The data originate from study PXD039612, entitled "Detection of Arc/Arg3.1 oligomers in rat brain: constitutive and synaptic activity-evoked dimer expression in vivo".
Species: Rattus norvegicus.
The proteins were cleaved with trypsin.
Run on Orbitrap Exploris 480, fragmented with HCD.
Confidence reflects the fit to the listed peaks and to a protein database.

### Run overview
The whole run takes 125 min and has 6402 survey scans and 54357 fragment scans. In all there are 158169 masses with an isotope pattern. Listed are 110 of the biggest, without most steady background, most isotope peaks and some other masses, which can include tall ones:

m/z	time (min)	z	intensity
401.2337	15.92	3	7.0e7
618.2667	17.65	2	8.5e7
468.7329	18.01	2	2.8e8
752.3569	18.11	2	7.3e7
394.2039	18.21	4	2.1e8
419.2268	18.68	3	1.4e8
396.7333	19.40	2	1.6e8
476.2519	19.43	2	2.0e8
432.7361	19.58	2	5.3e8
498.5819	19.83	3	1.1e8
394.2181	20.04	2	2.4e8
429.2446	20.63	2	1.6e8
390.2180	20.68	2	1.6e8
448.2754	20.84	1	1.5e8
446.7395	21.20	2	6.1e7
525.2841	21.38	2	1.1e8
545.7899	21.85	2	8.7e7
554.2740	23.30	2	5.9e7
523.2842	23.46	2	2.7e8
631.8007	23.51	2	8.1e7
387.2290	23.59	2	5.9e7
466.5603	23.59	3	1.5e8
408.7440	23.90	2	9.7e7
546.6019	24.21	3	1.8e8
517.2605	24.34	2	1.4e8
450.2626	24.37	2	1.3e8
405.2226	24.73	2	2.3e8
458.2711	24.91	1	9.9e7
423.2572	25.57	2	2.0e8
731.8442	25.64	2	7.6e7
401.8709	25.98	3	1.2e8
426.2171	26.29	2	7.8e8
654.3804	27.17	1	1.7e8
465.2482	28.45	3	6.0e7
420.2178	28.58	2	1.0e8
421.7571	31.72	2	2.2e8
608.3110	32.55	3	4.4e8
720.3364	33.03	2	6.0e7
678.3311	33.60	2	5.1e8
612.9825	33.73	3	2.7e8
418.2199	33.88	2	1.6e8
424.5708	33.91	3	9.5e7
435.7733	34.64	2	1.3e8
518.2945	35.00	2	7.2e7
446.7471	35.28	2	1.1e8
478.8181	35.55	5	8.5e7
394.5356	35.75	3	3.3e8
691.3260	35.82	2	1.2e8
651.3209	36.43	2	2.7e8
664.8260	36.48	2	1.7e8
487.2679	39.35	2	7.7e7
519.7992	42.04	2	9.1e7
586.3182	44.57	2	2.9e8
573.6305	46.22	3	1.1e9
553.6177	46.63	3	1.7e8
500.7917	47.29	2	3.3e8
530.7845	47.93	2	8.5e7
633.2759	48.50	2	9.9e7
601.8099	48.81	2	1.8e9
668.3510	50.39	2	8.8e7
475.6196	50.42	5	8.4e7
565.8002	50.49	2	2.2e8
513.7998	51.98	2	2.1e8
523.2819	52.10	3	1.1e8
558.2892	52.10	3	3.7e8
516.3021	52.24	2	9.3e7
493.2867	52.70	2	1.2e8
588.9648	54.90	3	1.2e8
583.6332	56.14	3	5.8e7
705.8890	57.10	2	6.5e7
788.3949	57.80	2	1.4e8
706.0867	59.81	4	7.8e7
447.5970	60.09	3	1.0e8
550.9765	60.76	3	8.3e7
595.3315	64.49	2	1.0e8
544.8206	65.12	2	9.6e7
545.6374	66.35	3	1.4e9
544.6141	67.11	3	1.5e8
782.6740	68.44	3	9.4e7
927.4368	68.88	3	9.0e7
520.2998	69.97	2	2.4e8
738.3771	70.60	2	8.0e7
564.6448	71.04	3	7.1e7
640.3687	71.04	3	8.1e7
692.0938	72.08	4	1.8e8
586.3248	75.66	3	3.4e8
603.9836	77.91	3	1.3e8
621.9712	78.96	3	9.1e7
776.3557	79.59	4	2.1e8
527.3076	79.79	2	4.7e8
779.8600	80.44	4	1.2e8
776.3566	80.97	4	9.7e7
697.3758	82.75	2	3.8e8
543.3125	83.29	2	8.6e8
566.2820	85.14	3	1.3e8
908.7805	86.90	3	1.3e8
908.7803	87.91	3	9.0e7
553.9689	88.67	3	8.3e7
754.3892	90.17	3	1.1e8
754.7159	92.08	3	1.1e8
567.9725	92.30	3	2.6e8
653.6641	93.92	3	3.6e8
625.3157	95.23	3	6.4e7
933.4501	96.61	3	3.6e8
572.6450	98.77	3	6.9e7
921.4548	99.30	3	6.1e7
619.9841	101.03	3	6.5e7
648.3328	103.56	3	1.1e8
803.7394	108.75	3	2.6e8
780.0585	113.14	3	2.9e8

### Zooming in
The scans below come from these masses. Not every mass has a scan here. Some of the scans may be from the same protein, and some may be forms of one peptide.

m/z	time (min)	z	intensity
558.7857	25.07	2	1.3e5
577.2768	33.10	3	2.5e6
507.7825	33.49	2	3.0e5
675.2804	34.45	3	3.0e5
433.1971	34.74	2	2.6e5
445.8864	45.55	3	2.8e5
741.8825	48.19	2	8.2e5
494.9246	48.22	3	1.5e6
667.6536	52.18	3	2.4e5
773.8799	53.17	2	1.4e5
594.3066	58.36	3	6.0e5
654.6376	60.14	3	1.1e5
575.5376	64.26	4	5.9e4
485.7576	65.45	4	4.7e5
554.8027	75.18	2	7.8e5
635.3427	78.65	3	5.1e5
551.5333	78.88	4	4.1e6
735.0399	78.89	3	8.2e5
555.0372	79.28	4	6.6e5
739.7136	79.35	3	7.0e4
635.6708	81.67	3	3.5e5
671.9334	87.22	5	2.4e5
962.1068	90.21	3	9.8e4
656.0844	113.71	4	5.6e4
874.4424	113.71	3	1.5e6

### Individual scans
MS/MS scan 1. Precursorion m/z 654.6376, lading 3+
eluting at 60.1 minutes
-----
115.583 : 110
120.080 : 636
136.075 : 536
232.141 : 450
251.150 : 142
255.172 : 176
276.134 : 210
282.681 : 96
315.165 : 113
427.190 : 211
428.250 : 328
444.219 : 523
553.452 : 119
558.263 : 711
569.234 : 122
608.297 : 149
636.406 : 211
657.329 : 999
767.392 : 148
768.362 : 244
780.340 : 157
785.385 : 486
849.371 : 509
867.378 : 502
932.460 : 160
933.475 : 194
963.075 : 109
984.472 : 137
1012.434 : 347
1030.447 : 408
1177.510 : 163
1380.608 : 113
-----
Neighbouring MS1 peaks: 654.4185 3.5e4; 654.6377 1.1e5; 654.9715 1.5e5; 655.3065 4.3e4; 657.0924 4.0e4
Marked peaks: 120.080 -> imm F | 136.075 -> imm Y | 232.141 -> y2 | 251.150 -> b2 | 276.134 -> int(FQ) | 427.190 -> y4-NH3 | 444.219 -> y4 | 558.263 -> y5 | 608.297 -> b5 | 657.329 -> y6 | 767.392 -> y7-H2O | 768.362 -> y7-NH3 | 780.340 -> b7 | 785.385 -> y7 | 849.371 -> b8-H2O | 867.378 -> b8 | 932.460 -> y8 | 1012.434 -> b9-H2O | 1030.447 -> b9 | 1177.510 -> b10
Possible peptides:
#1 IHIEDDGSYFQVNPDGR (firm, 99%)
Source protein: Cytosolic iron-sulfur assembly component 3 (Ciao3, Q5BK18)

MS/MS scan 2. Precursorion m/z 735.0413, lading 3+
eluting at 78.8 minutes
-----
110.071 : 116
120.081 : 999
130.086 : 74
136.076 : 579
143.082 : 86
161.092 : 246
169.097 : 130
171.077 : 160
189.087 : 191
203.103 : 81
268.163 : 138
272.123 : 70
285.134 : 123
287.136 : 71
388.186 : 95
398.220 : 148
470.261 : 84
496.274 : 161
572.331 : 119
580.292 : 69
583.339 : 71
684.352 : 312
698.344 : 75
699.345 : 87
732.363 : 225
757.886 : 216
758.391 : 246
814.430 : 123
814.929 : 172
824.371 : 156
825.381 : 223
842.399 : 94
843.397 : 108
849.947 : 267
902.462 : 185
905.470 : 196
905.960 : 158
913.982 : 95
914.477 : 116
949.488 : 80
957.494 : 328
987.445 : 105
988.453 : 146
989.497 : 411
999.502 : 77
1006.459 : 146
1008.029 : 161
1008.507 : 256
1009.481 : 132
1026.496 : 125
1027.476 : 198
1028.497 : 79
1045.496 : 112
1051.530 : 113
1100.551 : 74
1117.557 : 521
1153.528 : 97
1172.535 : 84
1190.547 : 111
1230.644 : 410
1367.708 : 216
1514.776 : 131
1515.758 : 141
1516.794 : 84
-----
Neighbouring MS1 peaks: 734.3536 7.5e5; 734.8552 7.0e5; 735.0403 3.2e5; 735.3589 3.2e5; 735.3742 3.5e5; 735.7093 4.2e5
Marked peaks: 110.071 -> imm H | 120.081 -> imm F | 161.092 -> a2 | 171.077 -> b2-H2O | 189.087 -> b2 | 272.123 -> b3-H2O | 285.134 -> int(FH) | 287.136 -> int(SQA) | 388.186 -> int(TSQA) | 398.220 -> int(IFH) | 572.331 -> y4 | 684.352 -> y11²⁺ | 732.363 -> y5 | 757.886 -> y12²⁺ | 758.391 -> y12²⁺ M+1 | 814.430 -> y13²⁺ | 814.929 -> y13²⁺ M+1 | 849.947 -> y14²⁺ | 902.462 -> y7 | 905.470 -> y15-NH3²⁺ | 913.982 -> y15²⁺ | 914.477 -> y15²⁺ M+1 | 957.494 -> y16²⁺ | 989.497 -> y8 | 999.502 -> y17-NH3²⁺ | 1008.029 -> y17²⁺ | 1051.530 -> y18²⁺ | 1117.557 -> y9 | 1230.644 -> y10 | 1367.708 -> y11 | 1514.776 -> y12
Possible peptides:
#1 TSTSQAIFHLQSGIC(+57.02)HLFR (firm, 99%)
Source protein: Aspartate--tRNA ligase, cytoplasmic (Dars1, P15178)

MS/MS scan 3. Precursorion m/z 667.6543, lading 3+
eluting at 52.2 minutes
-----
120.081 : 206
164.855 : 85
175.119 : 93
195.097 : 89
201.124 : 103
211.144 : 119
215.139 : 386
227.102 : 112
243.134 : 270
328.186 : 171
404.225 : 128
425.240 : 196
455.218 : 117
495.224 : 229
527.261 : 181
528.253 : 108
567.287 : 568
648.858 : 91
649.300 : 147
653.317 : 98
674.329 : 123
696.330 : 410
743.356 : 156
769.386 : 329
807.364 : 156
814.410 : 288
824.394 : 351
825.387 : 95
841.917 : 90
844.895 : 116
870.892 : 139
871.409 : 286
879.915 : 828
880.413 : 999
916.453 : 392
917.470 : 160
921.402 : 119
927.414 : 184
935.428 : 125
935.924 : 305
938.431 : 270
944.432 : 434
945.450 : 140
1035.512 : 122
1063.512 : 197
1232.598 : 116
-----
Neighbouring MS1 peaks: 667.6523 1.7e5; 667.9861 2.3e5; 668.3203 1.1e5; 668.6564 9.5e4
Marked peaks: 120.081 -> imm F | 175.119 -> y1 | 215.139 -> a2 | 243.134 -> b2 | 404.225 -> y3 | 567.287 -> y4 | 653.317 -> b11²⁺ | 696.330 -> y5 | 769.386 -> b7 | 807.364 -> y6-NH3 | 824.394 -> y6 | 871.409 -> y14-NH3²⁺ | 879.915 -> y14²⁺ | 880.413 -> y14²⁺ M+1 | 916.453 -> b8 | 921.402 -> y7-NH3 | 935.428 -> y15-H2O²⁺ | 935.924 -> y15-NH3²⁺ | 938.431 -> y7 | 944.432 -> y15²⁺ | 1063.512 -> b9
Possible peptides:
#1 LEASRPDFFNQEYQTR (firm, 99%)
Source protein: Cytosolic iron-sulfur assembly component 3 (Ciao3, Q5BK18)

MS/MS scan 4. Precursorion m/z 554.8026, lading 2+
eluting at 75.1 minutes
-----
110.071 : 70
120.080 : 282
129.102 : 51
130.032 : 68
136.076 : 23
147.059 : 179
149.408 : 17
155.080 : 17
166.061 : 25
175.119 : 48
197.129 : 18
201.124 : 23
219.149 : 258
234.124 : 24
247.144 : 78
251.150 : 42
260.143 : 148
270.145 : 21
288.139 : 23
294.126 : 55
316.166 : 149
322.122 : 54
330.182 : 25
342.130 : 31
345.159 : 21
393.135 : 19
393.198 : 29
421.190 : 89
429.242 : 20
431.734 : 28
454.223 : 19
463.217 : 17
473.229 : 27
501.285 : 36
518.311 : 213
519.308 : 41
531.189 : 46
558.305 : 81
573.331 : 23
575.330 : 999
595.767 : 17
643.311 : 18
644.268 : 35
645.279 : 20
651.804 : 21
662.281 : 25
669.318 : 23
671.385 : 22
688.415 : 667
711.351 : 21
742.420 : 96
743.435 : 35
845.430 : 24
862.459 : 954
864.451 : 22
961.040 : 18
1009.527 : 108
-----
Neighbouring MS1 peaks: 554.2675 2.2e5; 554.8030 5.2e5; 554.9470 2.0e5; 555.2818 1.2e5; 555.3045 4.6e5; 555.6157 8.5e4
Marked peaks: 120.080 -> imm F | 155.080 -> int(GP) | 175.119 -> y1 | 197.129 -> int(PV) | 219.149 -> a2 | 247.144 -> b2 | 260.143 -> int(C(+71.04)I-CO) | 288.139 -> int(C(+71.04)I) | 294.126 -> int(FC(+71.04)-CO) | 322.122 -> int(FC(+71.04)) | 345.159 -> int(C(+71.04)IG) | 393.198 -> a3 | 421.190 -> b3 | 431.734 -> y7²⁺ | 501.285 -> y4-NH3 | 518.311 -> y4 | 558.305 -> y5-NH3 | 575.330 -> y5 | 671.385 -> y6-NH3 | 688.415 -> y6 | 845.430 -> y7-NH3 | 862.459 -> y7 | 1009.527 -> y8
Possible peptides:
#1 VFC(+71.04)IGPVFR (good, 90%)
Source protein: Aspartate--tRNA ligase, cytoplasmic (Dars1, P15178)

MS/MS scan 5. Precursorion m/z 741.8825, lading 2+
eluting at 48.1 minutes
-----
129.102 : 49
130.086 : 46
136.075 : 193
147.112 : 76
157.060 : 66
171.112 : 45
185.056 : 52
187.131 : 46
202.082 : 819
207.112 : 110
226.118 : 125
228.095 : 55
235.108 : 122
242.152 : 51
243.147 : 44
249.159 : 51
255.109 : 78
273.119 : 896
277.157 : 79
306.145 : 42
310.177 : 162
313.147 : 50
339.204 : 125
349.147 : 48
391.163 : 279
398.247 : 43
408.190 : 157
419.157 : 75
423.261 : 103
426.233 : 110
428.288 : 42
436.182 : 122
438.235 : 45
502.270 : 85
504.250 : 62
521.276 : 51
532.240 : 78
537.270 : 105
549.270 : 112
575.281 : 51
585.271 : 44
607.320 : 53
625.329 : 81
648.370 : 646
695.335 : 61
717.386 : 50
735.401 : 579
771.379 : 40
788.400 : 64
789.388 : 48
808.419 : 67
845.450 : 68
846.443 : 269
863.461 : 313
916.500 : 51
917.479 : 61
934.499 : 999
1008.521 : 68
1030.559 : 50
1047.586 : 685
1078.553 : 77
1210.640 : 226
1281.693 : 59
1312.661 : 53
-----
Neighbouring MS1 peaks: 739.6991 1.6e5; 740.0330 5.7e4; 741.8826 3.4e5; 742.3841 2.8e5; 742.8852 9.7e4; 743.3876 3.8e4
Marked peaks: 129.102 -> y1-H2O | 130.086 -> y1-NH3 | 136.075 -> imm Y | 147.112 -> y1 | 185.056 -> b2-NH3 | 202.082 -> b2 | 207.112 -> int(AY-CO) | 226.118 -> int(PQ) | 235.108 -> int(AY) | 242.152 -> int(QL) | 249.159 -> int(YL-CO) | 255.109 -> b3-H2O | 273.119 -> b3 | 277.157 -> int(YL) | 310.177 -> y2 | 339.204 -> int(PQL) | 408.190 -> a4 | 419.157 -> b4-NH3 | 423.261 -> y3 | 426.233 -> int(SPQL) | 436.182 -> b4 | 532.240 -> b5-NH3 | 549.270 -> b5 | 648.370 -> y5 | 717.386 -> y6-H2O | 735.401 -> y6 | 845.450 -> y7-H2O | 846.443 -> y7-NH3 | 863.461 -> y7 | 916.500 -> y8-H2O | 917.479 -> y8-NH3 | 934.499 -> y8 | 1030.559 -> y9-NH3 | 1047.586 -> y9 | 1210.640 -> y10 | 1281.693 -> y11
Possible peptides:
#1 SNAYLAQSPQLYK (firm, 99%)
Source protein: Aspartate--tRNA ligase, cytoplasmic (Dars1, P15178)

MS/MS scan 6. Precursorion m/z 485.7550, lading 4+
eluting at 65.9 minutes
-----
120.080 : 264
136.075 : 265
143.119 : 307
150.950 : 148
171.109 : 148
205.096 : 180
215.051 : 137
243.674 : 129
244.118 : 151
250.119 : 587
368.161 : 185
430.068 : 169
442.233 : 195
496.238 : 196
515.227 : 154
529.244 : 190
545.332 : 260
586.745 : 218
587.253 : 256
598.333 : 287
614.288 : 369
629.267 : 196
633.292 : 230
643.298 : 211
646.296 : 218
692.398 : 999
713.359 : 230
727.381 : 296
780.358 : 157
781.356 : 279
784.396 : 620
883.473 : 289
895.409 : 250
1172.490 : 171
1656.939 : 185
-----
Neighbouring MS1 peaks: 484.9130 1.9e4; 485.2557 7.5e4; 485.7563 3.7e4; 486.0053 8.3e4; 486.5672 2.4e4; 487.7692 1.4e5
Marked peaks: 120.080 -> imm F | 368.161 -> b3-NH3 | 442.233 -> y4 | 515.227 -> b4-NH3 | 598.333 -> y12²⁺ | 614.288 -> y6 | 629.267 -> b5-NH3 | 646.296 -> b5 | 713.359 -> y7 | 784.396 -> y8 | 883.473 -> y9
Possible peptides:
#1 QQQFNVQALVAVGDHASK (good, 90%)
Source protein: Aspartate--tRNA ligase, cytoplasmic (Dars1, P15178)

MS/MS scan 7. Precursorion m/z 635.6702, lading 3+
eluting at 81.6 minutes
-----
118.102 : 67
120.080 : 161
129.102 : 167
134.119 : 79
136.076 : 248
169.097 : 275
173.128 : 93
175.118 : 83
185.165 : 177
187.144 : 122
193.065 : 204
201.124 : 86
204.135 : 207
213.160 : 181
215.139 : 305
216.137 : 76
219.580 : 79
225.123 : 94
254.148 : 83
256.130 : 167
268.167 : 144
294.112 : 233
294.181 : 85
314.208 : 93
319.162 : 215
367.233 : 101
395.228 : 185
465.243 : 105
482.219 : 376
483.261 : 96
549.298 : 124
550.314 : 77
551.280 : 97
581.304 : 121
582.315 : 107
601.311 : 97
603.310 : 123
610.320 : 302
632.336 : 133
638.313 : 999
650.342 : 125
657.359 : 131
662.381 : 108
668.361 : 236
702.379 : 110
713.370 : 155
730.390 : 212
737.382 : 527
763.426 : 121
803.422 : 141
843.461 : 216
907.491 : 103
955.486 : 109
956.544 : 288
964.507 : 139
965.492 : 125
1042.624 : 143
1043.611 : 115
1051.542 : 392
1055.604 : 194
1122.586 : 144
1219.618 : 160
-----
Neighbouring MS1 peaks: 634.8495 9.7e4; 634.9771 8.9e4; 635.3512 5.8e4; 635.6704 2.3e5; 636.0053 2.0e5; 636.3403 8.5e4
Marked peaks: 129.102 -> y1-H2O | 136.076 -> imm Y | 169.097 -> int(PA) | 173.128 -> int(LS-CO) | 185.165 -> int(LV-CO) | 201.124 -> int(LS) | 204.135 -> y2 | 213.160 -> int(LV) | 215.139 -> a2 | 225.123 -> b2-H2O | 256.130 -> int(PAS) | 268.167 -> int(VPA) | 319.162 -> y3 | 395.228 -> b4-H2O | 482.219 -> y4 | 581.304 -> y5 | 601.311 -> y13-H2O²⁺ | 610.320 -> y13²⁺ | 638.313 -> y6 | 668.361 -> b7-H2O | 737.382 -> y7 | 803.422 -> y17²⁺ | 907.491 -> y9 | 964.507 -> y10 | 1051.542 -> y11 | 1122.586 -> y12 | 1219.618 -> y13
Possible peptides:
#1 ELGLSSVPASGGLVGVYN(+0.98)GK (firm, 99%)
Source protein: Prenylcysteine oxidase 1 (Pcyox1, Q99ML5)

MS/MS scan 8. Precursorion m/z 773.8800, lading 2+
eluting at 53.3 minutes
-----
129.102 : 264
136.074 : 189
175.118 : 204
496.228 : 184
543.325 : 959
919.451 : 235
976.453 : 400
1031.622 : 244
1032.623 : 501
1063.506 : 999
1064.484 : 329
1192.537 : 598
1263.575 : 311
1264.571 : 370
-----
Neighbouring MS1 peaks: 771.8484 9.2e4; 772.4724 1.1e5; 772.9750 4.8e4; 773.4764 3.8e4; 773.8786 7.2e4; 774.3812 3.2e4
Marked peaks: 175.118 -> y1 | 543.325 -> y5 | 976.453 -> y9 | 1192.537 -> y11 | 1263.575 -> y12 | 1264.571 -> y12 M+1
Possible peptides:
#1 LGIAESGSC(+71.04)DPLGTR (speculative, 35%)
Source protein: Shisa family member 9 (Shisa9, A0A8I6ACW8), if the peptide is right

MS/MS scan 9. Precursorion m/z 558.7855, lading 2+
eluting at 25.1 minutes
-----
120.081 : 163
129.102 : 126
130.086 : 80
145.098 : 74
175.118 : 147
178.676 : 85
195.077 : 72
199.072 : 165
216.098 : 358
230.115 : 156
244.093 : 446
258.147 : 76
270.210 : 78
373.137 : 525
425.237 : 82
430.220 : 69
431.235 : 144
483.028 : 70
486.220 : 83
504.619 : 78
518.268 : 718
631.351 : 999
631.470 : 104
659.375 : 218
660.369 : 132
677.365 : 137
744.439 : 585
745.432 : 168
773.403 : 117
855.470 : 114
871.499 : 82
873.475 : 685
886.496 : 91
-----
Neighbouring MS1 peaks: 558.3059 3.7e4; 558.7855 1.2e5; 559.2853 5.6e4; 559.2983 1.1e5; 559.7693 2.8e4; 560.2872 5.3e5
Marked peaks: 175.118 -> y1 | 216.098 -> a2 | 244.093 -> b2 | 258.147 -> int(LSG) | 373.137 -> b3 | 431.235 -> y4 | 486.220 -> b4 | 518.268 -> y5 | 631.351 -> y6 | 744.439 -> y7 | 855.470 -> y8-H2O | 873.475 -> y8
Possible peptides:
#1 (+57.02)-GEEILSGAQR (tentative, 55%)
#2 GE(+57.02)EILSGAQR (speculative, 15%)
Source protein: Aspartate--tRNA ligase, cytoplasmic (Dars1, P15178), if the peptide is right

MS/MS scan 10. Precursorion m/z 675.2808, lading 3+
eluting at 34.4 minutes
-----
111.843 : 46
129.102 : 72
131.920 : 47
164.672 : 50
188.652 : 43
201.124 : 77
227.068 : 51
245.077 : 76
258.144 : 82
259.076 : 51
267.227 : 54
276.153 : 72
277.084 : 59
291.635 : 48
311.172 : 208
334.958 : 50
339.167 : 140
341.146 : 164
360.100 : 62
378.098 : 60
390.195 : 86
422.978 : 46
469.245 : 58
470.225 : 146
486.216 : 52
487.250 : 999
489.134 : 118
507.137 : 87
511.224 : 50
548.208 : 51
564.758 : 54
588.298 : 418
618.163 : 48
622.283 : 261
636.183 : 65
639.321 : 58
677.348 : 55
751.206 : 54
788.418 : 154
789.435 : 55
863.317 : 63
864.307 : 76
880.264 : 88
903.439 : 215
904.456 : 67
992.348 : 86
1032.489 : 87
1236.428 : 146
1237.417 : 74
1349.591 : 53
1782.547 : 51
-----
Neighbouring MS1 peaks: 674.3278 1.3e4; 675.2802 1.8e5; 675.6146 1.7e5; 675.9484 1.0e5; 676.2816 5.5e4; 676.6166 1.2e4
Marked peaks: 129.102 -> y1-H2O | 201.124 -> int(LS) | 227.068 -> int(DE-H2O) | 245.077 -> int(DE) | 258.144 -> y2-H2O | 259.076 -> int(EM(+15.99)-H2O) | 276.153 -> y2 | 277.084 -> int(EM(+15.99)) | 339.167 -> b4-H2O | 341.146 -> int(PNE) | 360.100 -> int(DDE) | 378.098 -> int(M(+15.99)DD) | 390.195 -> y3 | 469.245 -> y4-H2O | 470.225 -> y4-NH3 | 486.216 -> b5 | 487.250 -> y4 | 507.137 -> int(EM(+15.99)DD) | 588.298 -> y5 | 788.418 -> y7 | 863.317 -> b8 | 903.439 -> y8 | 992.348 -> b9 | 1032.489 -> y9 | 1236.428 -> b11
Possible peptides:
#1 EAGVEM(+15.99)DDEEDLSTPNEK (firm, 99%)
Source protein: Aspartate--tRNA ligase, cytoplasmic (Dars1, P15178)

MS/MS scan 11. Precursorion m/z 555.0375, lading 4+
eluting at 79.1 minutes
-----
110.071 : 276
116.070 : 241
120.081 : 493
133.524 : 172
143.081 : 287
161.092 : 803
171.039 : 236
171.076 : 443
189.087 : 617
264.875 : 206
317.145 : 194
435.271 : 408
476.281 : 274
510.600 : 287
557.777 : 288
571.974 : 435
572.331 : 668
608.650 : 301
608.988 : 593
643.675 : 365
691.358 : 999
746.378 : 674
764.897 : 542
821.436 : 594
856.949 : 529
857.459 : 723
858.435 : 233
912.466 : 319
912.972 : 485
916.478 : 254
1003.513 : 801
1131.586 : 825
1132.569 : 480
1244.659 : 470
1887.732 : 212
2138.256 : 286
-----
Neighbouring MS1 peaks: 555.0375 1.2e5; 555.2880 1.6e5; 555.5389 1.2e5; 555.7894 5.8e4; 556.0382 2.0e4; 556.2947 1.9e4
Relative to scan 2, this peptide measures about 14.02 Da heavier. The peaks in common include scan 2's b2 and y4. Moved by the same mass: that scan's y5 to 746.378, y7 to 916.478, y8 to 1003.513, y9 to 1131.586, y10 to 1244.659.
Marked peaks: 110.071 -> imm H | 120.081 -> imm F | 161.092 -> a2 | 171.076 -> b2-H2O | 189.087 -> b2 | 317.145 -> int(TSQ) | 435.271 -> y3 | 557.777 -> y9-NH3²⁺ | 572.331 -> y4 | 691.358 -> y11²⁺ | 746.378 -> y5 | 764.897 -> y12²⁺ | 821.436 -> y13²⁺ | 856.949 -> y14²⁺ | 912.466 -> y15-NH3²⁺ | 912.972 -> y15-NH3²⁺ M+1 | 916.478 -> y7 | 1003.513 -> y8 | 1131.586 -> y9 | 1244.659 -> y10
Possible peptides:
#1 TSTSQAIFHLQSGIC(+71.04)HLFR (good, 90%)
Source protein: Aspartate--tRNA ligase, cytoplasmic (Dars1, P15178)

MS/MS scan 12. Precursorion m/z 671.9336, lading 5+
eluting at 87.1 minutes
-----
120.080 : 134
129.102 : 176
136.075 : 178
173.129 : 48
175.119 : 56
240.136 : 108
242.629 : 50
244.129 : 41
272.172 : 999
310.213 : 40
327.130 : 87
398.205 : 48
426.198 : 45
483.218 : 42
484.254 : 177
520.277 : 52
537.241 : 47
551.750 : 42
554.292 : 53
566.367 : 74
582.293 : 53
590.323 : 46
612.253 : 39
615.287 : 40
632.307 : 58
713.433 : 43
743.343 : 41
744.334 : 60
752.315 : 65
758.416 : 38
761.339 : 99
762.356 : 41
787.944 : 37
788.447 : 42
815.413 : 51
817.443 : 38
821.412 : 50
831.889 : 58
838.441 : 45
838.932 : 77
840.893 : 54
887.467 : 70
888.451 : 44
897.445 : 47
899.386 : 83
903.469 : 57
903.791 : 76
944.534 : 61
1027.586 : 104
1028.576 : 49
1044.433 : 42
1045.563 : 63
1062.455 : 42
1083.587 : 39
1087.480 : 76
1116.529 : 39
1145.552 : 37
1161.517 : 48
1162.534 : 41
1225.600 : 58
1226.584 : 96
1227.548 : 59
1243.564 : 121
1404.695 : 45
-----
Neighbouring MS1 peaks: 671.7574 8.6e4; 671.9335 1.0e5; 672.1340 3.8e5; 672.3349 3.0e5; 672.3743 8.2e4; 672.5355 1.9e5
Marked peaks: 120.080 -> imm F | 136.075 -> imm Y | 175.119 -> y1 | 240.136 -> b2-H2O | 242.629 -> y4²⁺ | 244.129 -> int(DK) | 272.172 -> y2 | 484.254 -> y4 | 520.277 -> int(LDKY) | 752.315 -> b6 | 831.889 -> b13-H2O²⁺ | 838.441 -> y14²⁺ | 840.893 -> b13²⁺ | 899.386 -> b7 | 1044.433 -> b8-H2O | 1062.455 -> b8 | 1161.517 -> b9
Possible peptides:
#1 EKYDTDFYVLDKYPLAVRPFYTM(+15.99)PDPR (good, 90%)
Source protein: Aspartate--tRNA ligase, cytoplasmic (Dars1, P15178)

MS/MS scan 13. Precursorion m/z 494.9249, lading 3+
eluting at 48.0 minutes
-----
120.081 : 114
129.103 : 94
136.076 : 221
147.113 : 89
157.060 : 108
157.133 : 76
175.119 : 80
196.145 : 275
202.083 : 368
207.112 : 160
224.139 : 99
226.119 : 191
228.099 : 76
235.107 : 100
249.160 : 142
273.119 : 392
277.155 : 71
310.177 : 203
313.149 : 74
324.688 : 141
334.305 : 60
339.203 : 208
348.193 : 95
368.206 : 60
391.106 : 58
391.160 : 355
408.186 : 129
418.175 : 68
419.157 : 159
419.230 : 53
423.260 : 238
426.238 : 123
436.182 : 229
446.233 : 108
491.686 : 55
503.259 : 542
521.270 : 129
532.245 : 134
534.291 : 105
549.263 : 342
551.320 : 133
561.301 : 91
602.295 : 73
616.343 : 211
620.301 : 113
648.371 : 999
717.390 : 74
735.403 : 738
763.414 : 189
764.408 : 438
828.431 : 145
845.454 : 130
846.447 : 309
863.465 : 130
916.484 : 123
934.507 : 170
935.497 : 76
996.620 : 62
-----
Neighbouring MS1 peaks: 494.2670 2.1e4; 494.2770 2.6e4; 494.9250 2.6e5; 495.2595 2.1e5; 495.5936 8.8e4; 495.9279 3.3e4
The same neutral mass as scan 5, in a different charge state and at about the same time. The peaks in common include that scan's b5, y1, y2, y3, y5, y6, y7 and y8.
Marked peaks: 129.103 -> y1-H2O | 136.076 -> imm Y | 147.113 -> y1 | 202.083 -> b2 | 207.112 -> int(AY-CO) | 226.119 -> int(PQ) | 235.107 -> int(AY) | 249.160 -> int(YL-CO) | 273.119 -> b3 | 277.155 -> int(YL) | 310.177 -> y2 | 313.149 -> int(QSP) | 324.688 -> y5²⁺ | 339.203 -> int(PQL) | 348.193 -> int(AYL) | 368.206 -> y6²⁺ | 408.186 -> a4 | 418.175 -> b4-H2O | 419.157 -> b4-NH3 | 419.230 -> int(AYLA) | 423.260 -> y3 | 426.238 -> int(SPQL) | 436.182 -> b4 | 521.270 -> a5 | 532.245 -> b5-NH3 | 534.291 -> y4-NH3 | 549.263 -> b5 | 551.320 -> y4 | 602.295 -> b6-H2O | 620.301 -> b6 | 648.371 -> y5 | 717.390 -> y6-H2O | 735.403 -> y6 | 845.454 -> y7-H2O | 846.447 -> y7-NH3 | 863.465 -> y7 | 916.484 -> y8-H2O | 934.507 -> y8
Possible peptides:
#1 SNAYLAQSPQLYK (firm, 99%)
Source protein: Aspartate--tRNA ligase, cytoplasmic (Dars1, P15178)

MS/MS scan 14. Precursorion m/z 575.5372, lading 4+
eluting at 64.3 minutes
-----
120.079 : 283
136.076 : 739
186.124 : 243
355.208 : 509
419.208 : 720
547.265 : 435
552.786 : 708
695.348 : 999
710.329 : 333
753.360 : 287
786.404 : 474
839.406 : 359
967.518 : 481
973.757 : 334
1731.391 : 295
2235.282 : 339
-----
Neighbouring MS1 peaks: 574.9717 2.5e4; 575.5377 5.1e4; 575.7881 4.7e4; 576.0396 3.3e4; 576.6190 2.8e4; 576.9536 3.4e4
Marked peaks: 120.079 -> imm F | 136.076 -> imm Y | 355.208 -> y3-CH4SO | 419.208 -> y3 | 547.265 -> y4 | 552.786 -> b10²⁺ | 695.348 -> b13²⁺ | 710.329 -> y5 | 786.404 -> b15-H2O²⁺ | 967.518 -> b9
Possible peptides:
#1 HAAQELFGIHVADVTYQPM(+15.99)R (good, 90%)
Source protein: Cytosolic iron-sulfur assembly component 3 (Ciao3, Q5BK18)

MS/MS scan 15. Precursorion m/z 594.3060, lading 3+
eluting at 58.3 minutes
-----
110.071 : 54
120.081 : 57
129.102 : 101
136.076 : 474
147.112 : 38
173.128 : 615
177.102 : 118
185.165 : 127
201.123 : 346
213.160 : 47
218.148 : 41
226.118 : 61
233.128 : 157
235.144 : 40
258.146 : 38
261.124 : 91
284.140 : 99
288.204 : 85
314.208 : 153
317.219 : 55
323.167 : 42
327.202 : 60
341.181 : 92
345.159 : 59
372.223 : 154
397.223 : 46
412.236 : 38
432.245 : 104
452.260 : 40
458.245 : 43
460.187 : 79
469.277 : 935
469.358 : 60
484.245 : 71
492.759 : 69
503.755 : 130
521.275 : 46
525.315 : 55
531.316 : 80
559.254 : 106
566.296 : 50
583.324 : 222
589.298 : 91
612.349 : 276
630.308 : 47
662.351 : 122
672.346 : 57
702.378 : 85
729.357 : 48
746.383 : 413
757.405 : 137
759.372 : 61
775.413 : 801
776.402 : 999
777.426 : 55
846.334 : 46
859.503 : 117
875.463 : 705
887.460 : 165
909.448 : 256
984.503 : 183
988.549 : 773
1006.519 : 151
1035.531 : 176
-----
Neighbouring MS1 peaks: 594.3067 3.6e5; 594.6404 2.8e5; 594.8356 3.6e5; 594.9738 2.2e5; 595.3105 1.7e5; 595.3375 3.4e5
Marked peaks: 129.102 -> y1-H2O | 136.076 -> imm Y | 147.112 -> y1 | 235.144 -> y4²⁺ | 258.146 -> y2-NH3 | 372.223 -> y3 | 397.223 -> int(PWL) | 412.236 -> b3 | 469.277 -> y4 | 503.755 -> y8²⁺ | 525.315 -> b4 | 566.296 -> y5-NH3 | 583.324 -> y5 | 612.349 -> b5 | 729.357 -> y6-NH3 | 746.383 -> y6 | 757.405 -> b6-H2O | 775.413 -> b6 | 909.448 -> y7 | 1006.519 -> y8 | 1035.531 -> b8
Possible peptides:
#1 KPWLSYPYYNPPQK (firm, 99%)
Source protein: Prenylcysteine oxidase 1 (Pcyox1, Q99ML5)
Probable co-eluting peptide: TVIVNMVDVAK, 2+, precursor 594.84. Ions: 201.123 -> b2 | 218.148 -> y2 | 314.208 -> b3 | 317.219 -> y3 | 432.245 -> y4 | 531.316 -> y5 | 662.351 -> y6 | 776.402 -> y7 | 875.463 -> y8 | 988.549 -> y9

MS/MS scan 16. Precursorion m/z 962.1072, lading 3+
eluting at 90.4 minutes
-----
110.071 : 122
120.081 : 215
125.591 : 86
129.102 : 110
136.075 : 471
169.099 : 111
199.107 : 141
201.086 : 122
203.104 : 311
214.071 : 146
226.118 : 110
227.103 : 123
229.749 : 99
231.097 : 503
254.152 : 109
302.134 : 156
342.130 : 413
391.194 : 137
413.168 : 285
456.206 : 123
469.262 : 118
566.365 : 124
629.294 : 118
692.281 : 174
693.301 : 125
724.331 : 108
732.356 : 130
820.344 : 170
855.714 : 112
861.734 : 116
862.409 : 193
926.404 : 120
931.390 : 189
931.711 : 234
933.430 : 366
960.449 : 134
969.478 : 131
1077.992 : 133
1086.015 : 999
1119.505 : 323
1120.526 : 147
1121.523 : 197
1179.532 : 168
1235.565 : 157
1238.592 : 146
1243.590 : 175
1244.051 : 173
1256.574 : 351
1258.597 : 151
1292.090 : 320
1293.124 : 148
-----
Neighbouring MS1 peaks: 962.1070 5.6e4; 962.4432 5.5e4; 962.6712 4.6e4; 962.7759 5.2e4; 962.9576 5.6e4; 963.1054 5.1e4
Marked peaks: 110.071 -> imm H | 136.075 -> imm Y | 199.107 -> int(PE-CO) | 201.086 -> int(EA) | 203.104 -> a2 | 226.118 -> int(APG) | 227.103 -> int(PE) | 231.097 -> b2 | 254.152 -> int(PGV) | 302.134 -> b3 | 342.130 -> int(PED) | 391.194 -> y3 | 413.168 -> int(APED) | 692.281 -> y6 | 820.344 -> y7 | 861.734 -> y22³⁺ | 933.430 -> y8 | 1086.015 -> y18²⁺ | 1119.505 -> y9 | 1121.523 -> y19²⁺ | 1256.574 -> y10 | 1292.090 -> y22²⁺
Possible peptides:
#1 TEAPEDAPGVQELYQHWLQGEDSER (good, 90%)
Source protein: Cytosolic iron-sulfur assembly component 3 (Ciao3, Q5BK18)

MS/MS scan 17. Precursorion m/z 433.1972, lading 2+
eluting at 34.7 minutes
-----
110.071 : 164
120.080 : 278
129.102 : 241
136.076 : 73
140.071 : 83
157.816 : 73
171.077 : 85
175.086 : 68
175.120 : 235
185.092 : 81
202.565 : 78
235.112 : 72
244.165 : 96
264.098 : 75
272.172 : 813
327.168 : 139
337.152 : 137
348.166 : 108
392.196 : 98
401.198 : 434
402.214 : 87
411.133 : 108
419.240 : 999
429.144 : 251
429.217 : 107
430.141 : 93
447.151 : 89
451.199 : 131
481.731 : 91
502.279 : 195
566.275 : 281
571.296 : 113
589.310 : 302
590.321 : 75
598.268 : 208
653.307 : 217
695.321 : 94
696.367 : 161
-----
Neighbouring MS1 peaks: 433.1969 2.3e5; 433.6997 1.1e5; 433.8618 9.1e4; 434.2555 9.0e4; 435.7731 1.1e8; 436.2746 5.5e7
Marked peaks: 120.080 -> imm F | 175.120 -> y1 | 185.092 -> a2 | 272.172 -> y2 | 401.198 -> prec-CH4SO²⁺ | 402.214 -> y3-NH3 | 419.240 -> y3 | 429.144 -> b4-H2O | 447.151 -> b4 | 502.279 -> y4-CH4SO | 566.275 -> y4 | 589.310 -> y5-CH4SO | 653.307 -> y5
Possible peptides:
#1 (-17.03)-QTSM(+15.99)FPR (firm, 99%)
Source protein: Aspartate--tRNA ligase, cytoplasmic (Dars1, P15178)

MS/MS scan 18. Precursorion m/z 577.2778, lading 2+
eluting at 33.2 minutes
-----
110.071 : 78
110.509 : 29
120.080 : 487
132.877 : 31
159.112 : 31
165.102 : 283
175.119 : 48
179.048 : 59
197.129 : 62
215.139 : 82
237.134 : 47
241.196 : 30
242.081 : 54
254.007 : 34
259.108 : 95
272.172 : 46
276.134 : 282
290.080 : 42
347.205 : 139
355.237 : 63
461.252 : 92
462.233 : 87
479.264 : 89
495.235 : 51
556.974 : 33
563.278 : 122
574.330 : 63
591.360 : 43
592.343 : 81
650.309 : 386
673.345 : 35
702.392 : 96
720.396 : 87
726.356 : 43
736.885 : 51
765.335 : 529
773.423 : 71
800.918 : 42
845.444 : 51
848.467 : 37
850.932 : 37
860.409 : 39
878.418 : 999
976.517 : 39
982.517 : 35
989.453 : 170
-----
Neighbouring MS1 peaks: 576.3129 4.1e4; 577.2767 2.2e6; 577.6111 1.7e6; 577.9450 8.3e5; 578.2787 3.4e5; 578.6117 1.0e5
Marked peaks: 120.080 -> imm F | 175.119 -> y1 | 259.108 -> b2-NH3 | 276.134 -> b2 | 347.205 -> y3 | 462.233 -> y4 | 495.235 -> y9-NH3²⁺ | 563.278 -> y5 | 650.309 -> y6 | 765.335 -> y7 | 860.409 -> y8-H2O | 878.418 -> y8 | 989.453 -> y9-NH3
Possible peptides:
#1 FQLDSTDTAR (firm, 99%)
Source protein: Cytosolic iron-sulfur assembly component 3 (Ciao3, Q5BK18)

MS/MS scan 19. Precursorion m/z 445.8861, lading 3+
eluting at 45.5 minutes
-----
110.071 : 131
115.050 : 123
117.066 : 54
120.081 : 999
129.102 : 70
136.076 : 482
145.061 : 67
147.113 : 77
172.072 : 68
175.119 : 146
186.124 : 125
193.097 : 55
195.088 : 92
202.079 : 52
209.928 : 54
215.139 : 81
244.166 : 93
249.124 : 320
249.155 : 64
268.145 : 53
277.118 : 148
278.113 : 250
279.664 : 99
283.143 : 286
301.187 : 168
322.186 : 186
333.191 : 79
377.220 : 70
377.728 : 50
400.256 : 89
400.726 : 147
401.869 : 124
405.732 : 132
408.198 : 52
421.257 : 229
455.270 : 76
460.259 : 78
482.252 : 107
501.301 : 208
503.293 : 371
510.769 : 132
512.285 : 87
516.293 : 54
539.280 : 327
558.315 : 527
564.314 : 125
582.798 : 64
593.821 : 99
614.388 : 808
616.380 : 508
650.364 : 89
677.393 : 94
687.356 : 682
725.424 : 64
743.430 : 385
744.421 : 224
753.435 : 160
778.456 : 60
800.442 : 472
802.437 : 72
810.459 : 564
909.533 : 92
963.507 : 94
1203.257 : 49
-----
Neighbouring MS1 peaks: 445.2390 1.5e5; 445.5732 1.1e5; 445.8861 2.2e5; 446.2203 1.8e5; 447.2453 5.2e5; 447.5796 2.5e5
Marked peaks: 110.071 -> imm H | 115.050 -> b2 | 117.066 -> int(GS-CO) | 120.081 -> imm F | 136.076 -> imm Y | 145.061 -> int(GS) | 172.072 -> b3 | 175.119 -> y1 | 278.113 -> int(GGY) | 279.664 -> y4²⁺ | 322.186 -> y2 | 400.726 -> y6²⁺ | 421.257 -> y3 | 482.252 -> y7²⁺ | 510.769 -> y8²⁺ | 539.280 -> y9²⁺ | 558.315 -> y4 | 582.798 -> y10²⁺ | 687.356 -> y5 | 800.442 -> y6 | 963.507 -> y7
Possible peptides:
#1 GGGSGGYLEHVFR (firm, 99%)
Source protein: Cytosolic iron-sulfur assembly component 3 (Ciao3, Q5BK18)
Probable co-eluting peptide: FEITVGPK, 2+, precursor 445.75. Ions: 147.113 -> y1 | 244.166 -> y2 | 277.118 -> b2 | 301.187 -> y3 | 400.256 -> y4 | 501.301 -> y5 | 614.388 -> y6 | 743.430 -> y7

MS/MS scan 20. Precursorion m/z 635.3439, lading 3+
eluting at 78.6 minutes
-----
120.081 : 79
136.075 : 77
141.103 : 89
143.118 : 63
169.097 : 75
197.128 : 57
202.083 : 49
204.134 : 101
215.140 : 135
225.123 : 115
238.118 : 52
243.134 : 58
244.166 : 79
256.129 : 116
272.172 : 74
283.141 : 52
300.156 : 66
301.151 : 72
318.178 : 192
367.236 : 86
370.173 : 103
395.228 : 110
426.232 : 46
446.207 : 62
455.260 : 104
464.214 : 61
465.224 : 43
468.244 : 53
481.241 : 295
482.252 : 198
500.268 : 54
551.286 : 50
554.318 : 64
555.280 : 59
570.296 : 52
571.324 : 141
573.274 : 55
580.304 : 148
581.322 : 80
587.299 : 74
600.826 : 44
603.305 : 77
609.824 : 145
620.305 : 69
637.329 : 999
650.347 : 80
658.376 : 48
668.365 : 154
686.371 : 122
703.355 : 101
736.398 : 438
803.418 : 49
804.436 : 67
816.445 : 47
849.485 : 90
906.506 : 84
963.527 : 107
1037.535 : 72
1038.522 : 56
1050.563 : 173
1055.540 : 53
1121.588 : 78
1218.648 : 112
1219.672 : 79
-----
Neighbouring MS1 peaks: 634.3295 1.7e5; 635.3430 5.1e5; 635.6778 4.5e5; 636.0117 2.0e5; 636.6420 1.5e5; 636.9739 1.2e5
Relative to scan 7, the neutral mass is about 0.98 Da lighter. The peaks in common include that scan's y2. Moved by the same mass: that scan's y3 to 318.178, y4 to 481.241, y6 to 637.329, y7 to 736.398, y9 to 906.506.
Marked peaks: 136.075 -> imm Y | 141.103 -> int(PA-CO) | 169.097 -> int(PA) | 197.128 -> int(VP) | 202.083 -> int(SGG) | 204.134 -> y2 | 215.140 -> a2 | 225.123 -> b2-H2O | 238.118 -> int(PAS-H2O) | 243.134 -> b2 | 256.129 -> int(PAS) | 300.156 -> b3 | 301.151 -> y3-NH3 | 318.178 -> y3 | 370.173 -> int(PASGG) | 395.228 -> b4-H2O | 464.214 -> y4-NH3 | 481.241 -> y4 | 500.268 -> b5 | 580.304 -> y5 | 587.299 -> b6 | 600.826 -> y13-H2O²⁺ | 609.824 -> y13²⁺ | 620.305 -> y6-NH3 | 637.329 -> y6 | 650.347 -> y14-H2O²⁺ | 658.376 -> a7 | 668.365 -> b7-H2O | 686.371 -> b7 | 736.398 -> y7 | 849.485 -> y8 | 906.506 -> y9 | 963.527 -> y10 | 1037.535 -> b12-H2O | 1050.563 -> y11 | 1055.540 -> b12 | 1121.588 -> y12 | 1218.648 -> y13
Possible peptides:
#1 ELGLSSVPASGGLVGVYNGK (firm, 99%)
Source protein: Prenylcysteine oxidase 1 (Pcyox1, Q99ML5)

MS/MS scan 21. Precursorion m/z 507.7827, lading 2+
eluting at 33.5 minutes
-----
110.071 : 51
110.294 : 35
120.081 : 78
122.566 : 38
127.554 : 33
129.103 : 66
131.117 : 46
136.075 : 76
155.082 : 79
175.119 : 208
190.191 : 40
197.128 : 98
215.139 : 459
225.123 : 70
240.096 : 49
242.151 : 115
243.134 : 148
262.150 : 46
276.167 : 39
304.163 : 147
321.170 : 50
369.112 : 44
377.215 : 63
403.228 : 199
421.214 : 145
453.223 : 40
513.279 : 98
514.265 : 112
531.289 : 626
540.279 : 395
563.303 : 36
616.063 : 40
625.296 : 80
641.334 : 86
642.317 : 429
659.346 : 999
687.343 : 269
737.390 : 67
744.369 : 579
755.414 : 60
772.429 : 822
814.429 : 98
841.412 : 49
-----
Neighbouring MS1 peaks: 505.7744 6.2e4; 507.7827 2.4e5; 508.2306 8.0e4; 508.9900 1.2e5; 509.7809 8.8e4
Marked peaks: 175.119 -> y1 | 215.139 -> a2 | 225.123 -> b2-H2O | 242.151 -> int(LQ) | 243.134 -> b2 | 304.163 -> y2 | 321.170 -> y5-H2O²⁺ | 403.228 -> y3 | 513.279 -> y4-H2O | 514.265 -> y4-NH3 | 531.289 -> y4 | 641.334 -> y5-H2O | 642.317 -> y5-NH3 | 659.346 -> y5 | 755.414 -> y6-NH3 | 772.429 -> y6
Possible peptides:
#1 ELLQQVER (firm, 99%)
Source protein: Cytosolic iron-sulfur assembly component 3 (Ciao3, Q5BK18)

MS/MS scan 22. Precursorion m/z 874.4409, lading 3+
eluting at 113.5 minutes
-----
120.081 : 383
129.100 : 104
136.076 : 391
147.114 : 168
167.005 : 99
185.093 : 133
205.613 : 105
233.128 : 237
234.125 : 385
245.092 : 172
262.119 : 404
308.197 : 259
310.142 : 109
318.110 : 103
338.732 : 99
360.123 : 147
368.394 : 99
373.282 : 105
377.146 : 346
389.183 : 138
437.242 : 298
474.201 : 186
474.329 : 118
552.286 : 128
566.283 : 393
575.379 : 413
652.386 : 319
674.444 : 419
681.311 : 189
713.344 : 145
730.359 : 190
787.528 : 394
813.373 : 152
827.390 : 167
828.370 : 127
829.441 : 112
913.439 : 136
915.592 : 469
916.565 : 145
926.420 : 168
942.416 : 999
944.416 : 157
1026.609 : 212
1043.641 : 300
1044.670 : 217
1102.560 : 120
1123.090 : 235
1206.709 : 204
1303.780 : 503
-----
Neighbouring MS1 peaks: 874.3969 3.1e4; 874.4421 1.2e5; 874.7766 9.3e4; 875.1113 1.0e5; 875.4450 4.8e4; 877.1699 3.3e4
Marked peaks: 120.081 -> imm F | 136.076 -> imm Y | 147.114 -> y1 | 234.125 -> a2 | 245.092 -> b2-NH3 | 262.119 -> b2 | 308.197 -> int(PPI) | 310.142 -> int(DPP) | 360.123 -> b3-NH3 | 373.282 -> y3 | 377.146 -> b3 | 389.183 -> int(PYQ) | 437.242 -> int(PPIE) | 474.201 -> b4 | 474.329 -> y4 | 566.283 -> int(PPIEE) | 575.379 -> y5 | 652.386 -> y11²⁺ | 674.444 -> y6 | 787.528 -> y7 | 813.373 -> b7 | 915.592 -> y8 | 942.416 -> b8 | 1026.609 -> y9-NH3 | 1043.641 -> y9 | 1123.090 -> y19²⁺ | 1206.709 -> y10
Possible peptides:
#1 NFDPPIEEFNDPYQQLVTTLIK (firm, 99%)
Source protein: Prenylcysteine oxidase 1 (Pcyox1, Q99ML5)

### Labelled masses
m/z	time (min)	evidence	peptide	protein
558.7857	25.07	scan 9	(+57.02)-GEEILSGAQR (uncertain)	Dars1, if the peptide is right
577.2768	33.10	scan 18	FQLDSTDTAR	Ciao3
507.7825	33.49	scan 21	ELLQQVER	Ciao3
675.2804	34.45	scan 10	EAGVEM(+15.99)DDEEDLSTPNEK	Dars1
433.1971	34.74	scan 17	(-17.03)-QTSM(+15.99)FPR	Dars1
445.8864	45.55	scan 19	GGGSGGYLEHVFR	Ciao3
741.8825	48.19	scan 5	SNAYLAQSPQLYK	Dars1
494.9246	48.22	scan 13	SNAYLAQSPQLYK	Dars1
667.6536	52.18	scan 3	LEASRPDFFNQEYQTR	Ciao3
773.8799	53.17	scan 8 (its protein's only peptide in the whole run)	LGIAESGSC(+71.04)DPLGTR (only a guess)	Shisa9, if the peptide is right (rests on one peptide)
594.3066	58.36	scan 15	KPWLSYPYYNPPQK	Pcyox1
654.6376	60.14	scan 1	IHIEDDGSYFQVNPDGR	Ciao3
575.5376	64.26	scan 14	HAAQELFGIHVADVTYQPM(+15.99)R	Ciao3
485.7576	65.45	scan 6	QQQFNVQALVAVGDHASK	Dars1
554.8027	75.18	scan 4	VFC(+71.04)IGPVFR	Dars1
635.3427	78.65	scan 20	ELGLSSVPASGGLVGVYNGK	Pcyox1
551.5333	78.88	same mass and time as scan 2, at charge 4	TSTSQAIFHLQSGIC(+57.02)HLFR	Dars1
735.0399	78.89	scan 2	TSTSQAIFHLQSGIC(+57.02)HLFR	Dars1
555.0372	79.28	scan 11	TSTSQAIFHLQSGIC(+71.04)HLFR	Dars1
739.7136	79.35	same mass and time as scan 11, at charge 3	TSTSQAIFHLQSGIC(+71.04)HLFR	Dars1
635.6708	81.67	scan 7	ELGLSSVPASGGLVGVYN(+0.98)GK	Pcyox1
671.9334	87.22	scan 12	EKYDTDFYVLDKYPLAVRPFYTM(+15.99)PDPR	Dars1
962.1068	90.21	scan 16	TEAPEDAPGVQELYQHWLQGEDSER	Ciao3
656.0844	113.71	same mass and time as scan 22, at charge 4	NFDPPIEEFNDPYQQLVTTLIK	Pcyox1
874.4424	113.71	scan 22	NFDPPIEEFNDPYQQLVTTLIK	Pcyox1

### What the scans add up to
- Scans 1, 3, 14, 16, 18, 19 and 21: 7 peptides of Cytosolic iron-sulfur assembly component 3 (Ciao3, Q5BK18). These scans cover residues 41-57, 128-137, 251-266, 313-345, 415-422 and 429-453 of its 476 residues.
- Scans 2, 4, 5, 6, 10, 11, 12, 13 and 17: 7 peptides of Aspartate--tRNA ligase, cytoplasmic (Dars1, P15178). These scans cover residues 82-99, 189-207, 242-254, 265-273, 357-374, 382-408 and 488-494 of its 501 residues. Scan 9 may belong here too.
- Scans 7, 15, 20 and 22: 3 peptides of Prenylcysteine oxidase 1 (Pcyox1, Q99ML5). These scans cover residues 105-124, 327-348 and 430-443 of its 504 residues.